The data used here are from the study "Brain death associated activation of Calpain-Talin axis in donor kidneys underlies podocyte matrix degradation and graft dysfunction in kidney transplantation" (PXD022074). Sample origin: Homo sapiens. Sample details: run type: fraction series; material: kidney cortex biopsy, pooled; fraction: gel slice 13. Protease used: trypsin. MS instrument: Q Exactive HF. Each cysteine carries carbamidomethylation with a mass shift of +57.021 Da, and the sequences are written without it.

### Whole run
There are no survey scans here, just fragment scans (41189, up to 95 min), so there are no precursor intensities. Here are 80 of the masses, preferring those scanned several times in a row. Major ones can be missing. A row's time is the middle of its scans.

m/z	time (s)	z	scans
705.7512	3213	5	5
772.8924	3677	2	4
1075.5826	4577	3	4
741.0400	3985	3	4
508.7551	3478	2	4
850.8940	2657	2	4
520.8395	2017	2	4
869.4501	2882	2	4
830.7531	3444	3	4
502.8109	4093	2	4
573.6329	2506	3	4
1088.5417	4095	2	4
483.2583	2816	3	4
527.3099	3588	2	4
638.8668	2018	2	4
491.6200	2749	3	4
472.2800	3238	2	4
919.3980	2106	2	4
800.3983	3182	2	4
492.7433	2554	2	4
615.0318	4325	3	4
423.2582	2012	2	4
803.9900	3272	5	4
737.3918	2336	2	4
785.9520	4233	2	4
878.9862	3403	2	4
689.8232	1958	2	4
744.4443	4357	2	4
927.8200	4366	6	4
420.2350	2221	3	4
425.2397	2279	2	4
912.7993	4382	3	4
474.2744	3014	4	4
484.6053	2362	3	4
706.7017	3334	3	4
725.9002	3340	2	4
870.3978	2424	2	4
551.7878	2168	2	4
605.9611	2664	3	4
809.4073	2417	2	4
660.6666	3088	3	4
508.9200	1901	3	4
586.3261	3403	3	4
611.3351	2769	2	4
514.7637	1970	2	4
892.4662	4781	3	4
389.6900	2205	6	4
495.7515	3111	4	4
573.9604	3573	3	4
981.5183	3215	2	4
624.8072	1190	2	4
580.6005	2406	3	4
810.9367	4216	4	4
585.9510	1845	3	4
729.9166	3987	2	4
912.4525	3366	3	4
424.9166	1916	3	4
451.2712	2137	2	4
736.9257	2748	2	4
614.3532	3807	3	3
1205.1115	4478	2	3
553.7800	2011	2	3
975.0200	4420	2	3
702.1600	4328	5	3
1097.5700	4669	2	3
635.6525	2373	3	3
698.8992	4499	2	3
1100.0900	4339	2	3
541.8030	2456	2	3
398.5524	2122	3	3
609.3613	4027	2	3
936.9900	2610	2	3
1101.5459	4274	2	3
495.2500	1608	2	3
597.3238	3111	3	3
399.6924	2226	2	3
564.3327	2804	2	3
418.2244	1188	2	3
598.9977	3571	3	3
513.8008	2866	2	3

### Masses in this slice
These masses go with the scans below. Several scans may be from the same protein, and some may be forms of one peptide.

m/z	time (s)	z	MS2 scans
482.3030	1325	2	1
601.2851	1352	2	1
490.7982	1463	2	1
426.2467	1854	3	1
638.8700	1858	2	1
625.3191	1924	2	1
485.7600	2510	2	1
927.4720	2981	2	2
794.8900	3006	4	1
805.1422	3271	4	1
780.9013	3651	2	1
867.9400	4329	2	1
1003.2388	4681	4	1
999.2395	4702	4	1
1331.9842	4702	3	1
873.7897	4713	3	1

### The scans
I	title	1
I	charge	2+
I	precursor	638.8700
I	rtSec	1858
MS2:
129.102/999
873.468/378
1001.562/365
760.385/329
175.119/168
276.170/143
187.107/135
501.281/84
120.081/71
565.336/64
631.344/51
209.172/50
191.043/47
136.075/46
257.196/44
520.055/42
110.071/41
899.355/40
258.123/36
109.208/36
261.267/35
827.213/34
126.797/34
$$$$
Best hit: FKKIEEVVER 99%
Source protein: Aldehyde dehydrogenase X, mitochondrial (ALDH1B1, P30837)
Peak labels:
mz,ion
175.119,y1
631.344,y5
760.385,y6
873.468,y7
1001.562,y8
501.281,y8(2+)
565.336,y9(2+)
276.170,b2
257.196,internal KK
120.081,immonium F

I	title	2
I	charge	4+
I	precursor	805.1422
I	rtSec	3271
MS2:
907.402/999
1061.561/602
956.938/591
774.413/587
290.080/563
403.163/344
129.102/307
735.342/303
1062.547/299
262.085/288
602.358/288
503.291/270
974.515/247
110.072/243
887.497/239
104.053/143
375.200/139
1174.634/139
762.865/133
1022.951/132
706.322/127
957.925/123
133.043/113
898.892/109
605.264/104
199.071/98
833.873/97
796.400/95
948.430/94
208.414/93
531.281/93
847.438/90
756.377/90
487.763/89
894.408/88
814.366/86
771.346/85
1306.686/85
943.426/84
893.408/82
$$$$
Best hit: CELAFLHTSHCLASGEVMISSLGDVKGNGK 90%
Source protein: Methanethiol oxidase (SELENBP1, Q13228)
Peak labels:
mz,ion
375.200,y4
503.291,y5
602.358,y6
774.413,y8
887.497,y9
974.515,y10
487.763,y10(2+)
1061.561,y11
531.281,y11(2+)
1174.634,y12
290.080,b2
403.163,b3
735.342,b12(2+)
814.366,b14(2+)
907.402,b16(2+)
605.264,b16(3+)
956.938,b17(2+)
129.102,y1-H2O
833.873,b15-H2O(2+)
133.043,a1
262.085,a2
104.053,immonium M
110.072,immonium H

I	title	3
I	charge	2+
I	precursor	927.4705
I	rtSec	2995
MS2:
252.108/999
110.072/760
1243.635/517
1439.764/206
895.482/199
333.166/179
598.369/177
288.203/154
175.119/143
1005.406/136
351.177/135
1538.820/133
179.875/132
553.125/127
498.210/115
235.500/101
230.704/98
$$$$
Best hit: HNVM(ox)ISTEWAAPNVLR 90%
Source protein: Methanethiol oxidase (SELENBP1, Q13228)
Peak labels:
mz,ion
175.119,y1
288.203,y2
598.369,y5
1243.635,y11
252.108,b2
351.177,b3
498.210,b4
1439.764,y13-CH4SO
1538.820,y14-CH4SO
333.166,b3-H2O
110.072,immonium H

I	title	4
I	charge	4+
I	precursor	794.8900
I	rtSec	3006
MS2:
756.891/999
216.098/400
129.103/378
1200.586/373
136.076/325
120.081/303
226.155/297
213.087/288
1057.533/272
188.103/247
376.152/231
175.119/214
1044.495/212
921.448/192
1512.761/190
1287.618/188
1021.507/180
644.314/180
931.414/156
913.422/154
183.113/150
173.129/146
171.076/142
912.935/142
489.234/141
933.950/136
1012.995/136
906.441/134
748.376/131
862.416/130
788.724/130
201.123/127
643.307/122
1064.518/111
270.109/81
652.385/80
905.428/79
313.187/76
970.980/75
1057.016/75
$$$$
Best hit: NTGTEAPDYLATVDVDPKSPQYCQVIHR picked at isotope +2 90%
Source protein: Methanethiol oxidase (SELENBP1, Q13228)
Peak labels:
mz,ion
175.119,y1
652.385,y5
1200.586,y9
1287.618,y10
644.314,y10(2+)
1512.761,y12
756.891,y12(2+)
921.448,y15(2+)
970.980,y16(2+)
1021.507,y17(2+)
1057.016,y18(2+)
216.098,b2
748.376,y12-NH3(2+)
912.935,y15-NH3(2+)
1012.995,y17-NH3(2+)
188.103,a2
173.129,internal TV-CO
183.113,internal TV-H2O
201.123,internal TV
213.087,internal PD
226.155,internal PK
313.187,internal PKS
489.234,internal PDYL
136.076,immonium Y

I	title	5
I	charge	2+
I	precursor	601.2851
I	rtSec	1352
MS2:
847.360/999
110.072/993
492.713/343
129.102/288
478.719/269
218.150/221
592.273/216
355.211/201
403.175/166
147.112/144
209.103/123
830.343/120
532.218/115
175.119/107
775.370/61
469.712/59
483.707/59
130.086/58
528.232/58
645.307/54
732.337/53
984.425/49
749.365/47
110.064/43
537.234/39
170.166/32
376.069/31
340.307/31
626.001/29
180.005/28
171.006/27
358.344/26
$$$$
Best hit: RMDEISDHAK 99%
Source protein: Eukaryotic translation initiation factor 5 (EIF5, P55010)
Peak labels:
mz,ion
147.112,y1
218.150,y2
355.211,y3
403.175,b3
532.218,b4
645.307,b5
732.337,b6
847.360,b7
984.425,b8
492.713,b8(2+)
528.232,b9(2+)
129.102,y1-H2O
130.086,y1-NH3
830.343,b7-NH3
483.707,b8-H2O(2+)
592.273,precursor-H2O(2+)
209.103,internal HA
110.072,immonium H

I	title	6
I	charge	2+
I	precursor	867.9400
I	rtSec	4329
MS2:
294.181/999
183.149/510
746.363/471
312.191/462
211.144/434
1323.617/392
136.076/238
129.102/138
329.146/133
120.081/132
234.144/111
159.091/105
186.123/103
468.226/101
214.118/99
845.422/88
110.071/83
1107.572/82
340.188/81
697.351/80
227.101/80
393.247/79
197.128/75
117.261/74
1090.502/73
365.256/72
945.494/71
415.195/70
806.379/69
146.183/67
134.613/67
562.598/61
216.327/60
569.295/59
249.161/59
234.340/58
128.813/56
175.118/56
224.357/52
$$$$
Best hit: NVDWIYVVPWGVCK 90%
Source protein: Cytosolic beta-glucosidase (GBA3, Q9H227)
Peak labels:
mz,ion
746.363,y6
845.422,y7
1107.572,y9
214.118,b2
329.146,b3
129.102,y1-H2O
186.123,a2
415.195,internal DWI
136.076,immonium Y
159.091,immonium W

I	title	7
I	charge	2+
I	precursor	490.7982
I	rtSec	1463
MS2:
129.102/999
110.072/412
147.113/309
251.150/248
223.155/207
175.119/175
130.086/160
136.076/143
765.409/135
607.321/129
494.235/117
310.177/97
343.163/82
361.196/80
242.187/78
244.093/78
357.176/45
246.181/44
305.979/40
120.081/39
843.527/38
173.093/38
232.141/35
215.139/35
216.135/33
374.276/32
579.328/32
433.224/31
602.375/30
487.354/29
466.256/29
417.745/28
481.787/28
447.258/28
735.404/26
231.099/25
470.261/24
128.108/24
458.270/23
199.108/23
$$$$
Best hit: HLQDIKVK 99%
Source protein: Nucleosome assembly protein 1-like 4 (NAP1L4, Q99733)
Peak labels:
mz,ion
147.113,y1
246.181,y2
374.276,y3
487.354,y4
843.527,y7
251.150,b2
494.235,b4
607.321,b5
735.404,b6
417.745,b7(2+)
129.102,y1-H2O
130.086,y1-NH3
361.196,b3-H2O
223.155,a2
579.328,a5
481.787,precursor-H2O(2+)
242.187,internal IK
244.093,internal QD
357.176,internal LQD
470.261,internal LQDI
110.072,immonium H

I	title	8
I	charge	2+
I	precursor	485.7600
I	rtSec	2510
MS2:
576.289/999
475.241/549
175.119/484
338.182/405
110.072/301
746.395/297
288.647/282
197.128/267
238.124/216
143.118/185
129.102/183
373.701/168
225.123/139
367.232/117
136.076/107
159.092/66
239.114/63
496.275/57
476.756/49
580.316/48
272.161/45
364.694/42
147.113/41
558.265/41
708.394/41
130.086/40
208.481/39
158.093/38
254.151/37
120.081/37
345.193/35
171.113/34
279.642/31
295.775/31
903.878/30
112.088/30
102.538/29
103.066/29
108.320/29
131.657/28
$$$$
Best hit: (pyro)-QLGLTHYR 99%
Source protein: Cytosolic beta-glucosidase (GBA3, Q9H227)
Peak labels:
mz,ion
175.119,y1
338.182,y2
475.241,y3
576.289,y4
288.647,y4(2+)
345.193,y5(2+)
746.395,y6
373.701,y6(2+)
225.123,b2
496.275,b5
158.093,y1-NH3
279.642,y4-H2O(2+)
364.694,y6-H2O(2+)
197.128,a2
254.151,a3
476.756,precursor-H2O(2+)
143.118,internal LG-CO
171.113,internal LG
239.114,internal TH
272.161,internal GLT
110.072,immonium H
112.088,immonium R-NH3
136.076,immonium Y

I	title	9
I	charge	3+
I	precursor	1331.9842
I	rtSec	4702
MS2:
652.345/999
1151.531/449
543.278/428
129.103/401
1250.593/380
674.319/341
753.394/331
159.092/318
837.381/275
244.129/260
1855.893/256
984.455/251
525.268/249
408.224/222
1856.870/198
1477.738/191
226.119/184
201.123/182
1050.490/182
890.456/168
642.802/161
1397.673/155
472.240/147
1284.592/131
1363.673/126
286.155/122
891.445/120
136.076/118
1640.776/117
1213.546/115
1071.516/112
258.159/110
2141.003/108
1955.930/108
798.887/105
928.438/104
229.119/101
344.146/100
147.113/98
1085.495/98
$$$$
Best hit: DLDKAMYFTQALQAGTVWVNTYNIVTCHTPFGGFK 99%
Source protein: Aldehyde dehydrogenase X, mitochondrial (ALDH1B1, P30837)
Peak labels:
mz,ion
147.113,y1
408.224,y4
652.345,y6
753.394,y7
890.456,y8
1050.490,y9
1151.531,y10
1250.593,y11
1363.673,y12
1477.738,y13
1640.776,y14
1855.893,y16
928.438,y16(2+)
2141.003,y18
229.119,b2
344.146,b3
472.240,b4
543.278,b5
674.319,b6
837.381,b7
984.455,b8
1085.495,b9
1213.546,b10
1284.592,b11
642.802,b11(2+)
1397.673,b12
798.887,b14(2+)
129.103,y1-H2O
525.268,b5-H2O
201.123,a2
244.129,internal DK
258.159,internal VW-CO
286.155,internal VW
136.076,immonium Y
159.092,immonium W

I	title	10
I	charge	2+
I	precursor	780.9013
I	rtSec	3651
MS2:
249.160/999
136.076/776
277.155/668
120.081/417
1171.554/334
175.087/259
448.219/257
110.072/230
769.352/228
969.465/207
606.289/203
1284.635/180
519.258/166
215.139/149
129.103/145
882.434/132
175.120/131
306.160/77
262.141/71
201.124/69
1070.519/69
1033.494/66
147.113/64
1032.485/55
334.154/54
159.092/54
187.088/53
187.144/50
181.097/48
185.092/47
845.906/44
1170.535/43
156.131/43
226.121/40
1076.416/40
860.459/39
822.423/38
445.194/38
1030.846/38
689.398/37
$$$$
Best hit: LYITTSLYSAWDK 99%
Source protein: Methanethiol oxidase (SELENBP1, Q13228)
Peak labels:
mz,ion
147.113,y1
262.141,y2
448.219,y3
519.258,y4
606.289,y5
769.352,y6
882.434,y7
969.465,y8
1070.519,y9
1171.554,y10
1284.635,y11
277.155,b2
129.103,y1-H2O
249.160,a2
187.144,internal IT-CO
201.124,internal SL
215.139,internal IT
136.076,immonium Y
159.092,immonium W

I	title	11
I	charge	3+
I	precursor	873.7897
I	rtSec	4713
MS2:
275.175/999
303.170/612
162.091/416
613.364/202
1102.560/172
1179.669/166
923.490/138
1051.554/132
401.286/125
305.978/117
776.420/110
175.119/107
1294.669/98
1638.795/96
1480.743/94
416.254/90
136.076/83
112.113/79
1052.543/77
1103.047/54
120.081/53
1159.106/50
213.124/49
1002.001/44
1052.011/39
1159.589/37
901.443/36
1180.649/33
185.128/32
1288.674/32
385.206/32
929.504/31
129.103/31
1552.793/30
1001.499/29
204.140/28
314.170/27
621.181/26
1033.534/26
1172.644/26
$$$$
Best hit: (+26)-LYITTSLYSAWDKQFYPDLIR 80%
Source protein: Methanethiol oxidase (SELENBP1, Q13228), if the peptide is right
Peak labels:
mz,ion
175.119,y1
401.286,y3
613.364,y5
776.420,y6
923.490,y7
1051.554,y8
1179.669,y9
1294.669,y10
1480.743,y11
1638.795,y13
901.443,y14(2+)
1001.499,y16(2+)
1052.011,y17(2+)
1102.560,y18(2+)
1159.106,y19(2+)
303.170,b2
416.254,b3
1052.543,b17(2+)
1033.534,y8-H2O
112.113,a1
275.175,a2
120.081,immonium F
136.076,immonium Y
1002.001,y16(2+) isotope

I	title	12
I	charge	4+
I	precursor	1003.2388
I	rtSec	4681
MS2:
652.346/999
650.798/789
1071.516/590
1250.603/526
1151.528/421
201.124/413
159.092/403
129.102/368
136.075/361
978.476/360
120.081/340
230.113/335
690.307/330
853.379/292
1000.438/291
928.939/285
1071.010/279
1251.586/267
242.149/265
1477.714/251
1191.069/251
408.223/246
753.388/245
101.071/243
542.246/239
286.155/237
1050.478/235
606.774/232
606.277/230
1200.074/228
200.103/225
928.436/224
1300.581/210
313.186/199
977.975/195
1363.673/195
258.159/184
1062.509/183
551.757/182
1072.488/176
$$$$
Against scan 9, the neutral mass is about 16.00 Da heavier. The peaks in common include that scan's y6, y7, y9, y10, y11, y12, y13 and y16(2+). Moved by the same mass, divided by the ion's charge: that scan's b6 to 690.307, b7 to 853.379, b8 to 1000.438, b11 to 1300.581, b11(2+) to 650.798.
Best hit: DLDKAM(ox)YFTQALQAGTVWVNTYNIVTCHTPFGGFK 90%
Source protein: Aldehyde dehydrogenase X, mitochondrial (ALDH1B1, P30837)
Peak labels:
mz,ion
408.223,y4
652.346,y6
753.388,y7
1050.478,y9
1151.528,y10
1250.603,y11
1363.673,y12
1477.714,y13
928.436,y16(2+)
977.975,y17(2+)
1071.010,y18(2+)
690.307,b6
853.379,b7
1000.438,b8
1300.581,b11
650.798,b11(2+)
129.102,y1-H2O
1062.509,y18-NH3(2+)
1191.069,y21-NH3(2+)
542.246,b9-H2O(2+)
606.277,b10-H2O(2+)
606.774,b10-NH3(2+)
201.124,a2
200.103,internal QA
230.113,internal TQ
242.149,internal LQ
258.159,internal VW-CO
286.155,internal VW
313.186,internal QAL
101.071,immonium Q
120.081,immonium F
136.075,immonium Y
159.092,immonium W
928.939,y16(2+) isotope
978.476,y17(2+) isotope
1071.516,y18(2+) isotope

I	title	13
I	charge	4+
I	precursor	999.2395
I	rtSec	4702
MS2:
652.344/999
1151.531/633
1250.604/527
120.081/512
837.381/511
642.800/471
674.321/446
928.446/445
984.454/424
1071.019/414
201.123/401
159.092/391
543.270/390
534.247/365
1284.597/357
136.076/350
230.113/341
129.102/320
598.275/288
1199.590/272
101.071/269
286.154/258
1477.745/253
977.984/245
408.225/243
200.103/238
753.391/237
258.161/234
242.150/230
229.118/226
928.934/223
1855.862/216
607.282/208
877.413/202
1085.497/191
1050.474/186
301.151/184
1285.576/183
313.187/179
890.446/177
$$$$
The same neutral mass as scan 9, in a different charge state and at about the same time. Recurring here: scan 9's y7, y8, y9, y10, y11, y13, y16 and y16(2+).
Best hit: DLDKAMYFTQALQAGTVWVNTYNIVTCHTPFGGFK 99%
Source protein: Aldehyde dehydrogenase X, mitochondrial (ALDH1B1, P30837)
Peak labels:
mz,ion
408.225,y4
652.344,y6
753.391,y7
890.446,y8
1050.474,y9
1151.531,y10
1250.604,y11
1477.745,y13
1855.862,y16
928.446,y16(2+)
977.984,y17(2+)
1071.019,y18(2+)
1199.590,y21(2+)
229.118,b2
543.270,b5
674.321,b6
837.381,b7
984.454,b8
1085.497,b9
607.282,b10(2+)
1284.597,b11
642.800,b11(2+)
129.102,y1-H2O
534.247,b9-H2O(2+)
598.275,b10-H2O(2+)
201.123,a2
200.103,internal QA
230.113,internal TQ
242.150,internal LQ
258.161,internal VW-CO
286.154,internal VW
301.151,internal TQA
313.187,internal QAL
101.071,immonium Q
120.081,immonium F
136.076,immonium Y
159.092,immonium W

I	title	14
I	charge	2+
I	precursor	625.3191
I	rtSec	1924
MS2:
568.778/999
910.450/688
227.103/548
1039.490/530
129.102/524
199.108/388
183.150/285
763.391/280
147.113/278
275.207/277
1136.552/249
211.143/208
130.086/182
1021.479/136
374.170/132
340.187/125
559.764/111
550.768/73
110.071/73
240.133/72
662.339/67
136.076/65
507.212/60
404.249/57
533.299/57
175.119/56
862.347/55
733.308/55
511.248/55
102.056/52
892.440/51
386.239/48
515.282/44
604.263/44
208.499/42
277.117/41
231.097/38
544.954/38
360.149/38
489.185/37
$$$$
Best hit: LPEFTEEEKK 99%
Source protein: Cytosolic beta-glucosidase (GBA3, Q9H227)
Peak labels:
mz,ion
147.113,y1
275.207,y2
404.249,y3
533.299,y4
662.339,y5
763.391,y6
910.450,y7
1039.490,y8
1136.552,y9
568.778,y9(2+)
211.143,b2
340.187,b3
129.102,y1-H2O
130.086,y1-NH3
386.239,y3-H2O
515.282,y4-H2O
892.440,y7-H2O
1021.479,y8-H2O
511.248,y8-H2O(2+)
559.764,y9-H2O(2+)
183.150,a2
199.108,internal PE-CO
227.103,internal PE
231.097,internal TE
277.117,internal EF
374.170,internal PEF
489.185,internal TEEE
507.212,internal EFTE
604.263,internal PEFTE
733.308,internal PEFTEE
102.056,immonium E

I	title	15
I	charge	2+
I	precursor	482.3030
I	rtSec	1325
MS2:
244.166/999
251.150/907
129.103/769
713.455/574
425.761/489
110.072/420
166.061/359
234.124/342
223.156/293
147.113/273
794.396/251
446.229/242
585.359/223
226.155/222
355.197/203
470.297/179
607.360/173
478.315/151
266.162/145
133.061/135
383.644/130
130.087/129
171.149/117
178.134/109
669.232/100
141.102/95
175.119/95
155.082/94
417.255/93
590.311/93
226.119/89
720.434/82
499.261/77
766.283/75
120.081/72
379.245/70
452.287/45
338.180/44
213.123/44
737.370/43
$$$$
Best hit: LHKVIEPK 99%
Source protein: Methanethiol oxidase (SELENBP1, Q13228)
Peak labels:
mz,ion
147.113,y1
244.166,y2
585.359,y5
713.455,y6
425.761,y7(2+)
251.150,b2
379.245,b3
478.315,b4
720.434,b6
129.103,y1-H2O
130.087,y1-NH3
226.155,y2-H2O
355.197,y3-H2O
223.156,a2
266.162,internal HK
470.297,internal KVIE
110.072,immonium H

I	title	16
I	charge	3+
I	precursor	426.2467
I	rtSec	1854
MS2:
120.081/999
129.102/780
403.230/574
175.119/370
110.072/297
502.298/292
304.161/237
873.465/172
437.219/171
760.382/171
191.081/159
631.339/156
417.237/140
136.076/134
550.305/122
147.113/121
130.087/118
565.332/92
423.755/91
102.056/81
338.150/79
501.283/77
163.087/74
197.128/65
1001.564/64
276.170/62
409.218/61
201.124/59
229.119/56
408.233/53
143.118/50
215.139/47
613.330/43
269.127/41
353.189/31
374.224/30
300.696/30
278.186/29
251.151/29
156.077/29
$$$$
The same neutral mass as scan 1, in a different charge state and at about the same time. The peaks in common include scan 1's b2, y1, y5, y6, y7, y8, y8(2+) and y9(2+).
Best hit: FKKIEEVVER 99%
Source protein: Aldehyde dehydrogenase X, mitochondrial (ALDH1B1, P30837)
Peak labels:
mz,ion
175.119,y1
304.161,y2
403.230,y3
502.298,y4
631.339,y5
760.382,y6
873.465,y7
1001.564,y8
501.283,y8(2+)
565.332,y9(2+)
276.170,b2
613.330,y5-H2O
201.124,internal EV-CO
229.119,internal EV
102.056,immonium E
120.081,immonium F

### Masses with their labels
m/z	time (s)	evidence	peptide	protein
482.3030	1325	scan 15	LHKVIEPK	SELENBP1
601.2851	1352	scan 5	RMDEISDHAK	EIF5
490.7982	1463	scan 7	HLQDIKVK	NAP1L4
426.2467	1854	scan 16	FKKIEEVVER	ALDH1B1
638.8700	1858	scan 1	FKKIEEVVER	ALDH1B1
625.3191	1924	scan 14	LPEFTEEEKK	GBA3
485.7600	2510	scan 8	(pyro)-QLGLTHYR	GBA3
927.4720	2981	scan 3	HNVM(ox)ISTEWAAPNVLR	SELENBP1
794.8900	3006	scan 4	NTGTEAPDYLATVDVDPKSPQYCQVIHR picked at isotope +2	SELENBP1
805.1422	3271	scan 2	CELAFLHTSHCLASGEVMISSLGDVKGNGK	SELENBP1
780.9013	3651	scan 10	LYITTSLYSAWDK	SELENBP1
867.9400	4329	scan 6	NVDWIYVVPWGVCK	GBA3
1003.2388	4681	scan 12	DLDKAM(ox)YFTQALQAGTVWVNTYNIVTCHTPFGGFK	ALDH1B1
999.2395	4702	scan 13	DLDKAMYFTQALQAGTVWVNTYNIVTCHTPFGGFK	ALDH1B1
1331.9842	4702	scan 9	DLDKAMYFTQALQAGTVWVNTYNIVTCHTPFGGFK	ALDH1B1
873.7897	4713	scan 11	(+26)-LYITTSLYSAWDKQFYPDLIR (uncertain)	SELENBP1, if the peptide is right

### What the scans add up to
- Scans 1, 9, 12, 13 and 16: 2 peptides of Aldehyde dehydrogenase X, mitochondrial (ALDH1B1, P30837). These scans cover residues 427-436 and 452-486 of its 517 residues.
- Scans 2, 3, 4, 10 and 15: 5 peptides of Methanethiol oxidase (SELENBP1, Q13228). These scans cover residues 35-62, 118-125, 131-160, 196-211 and 399-411 of its 472 residues. Scan 11 may belong here too.
- Scans 6, 8 and 14: 3 peptides of Cytosolic beta-glucosidase (GBA3, Q9H227). These scans cover residues 68-75, 286-295 and 342-355 of its 469 residues.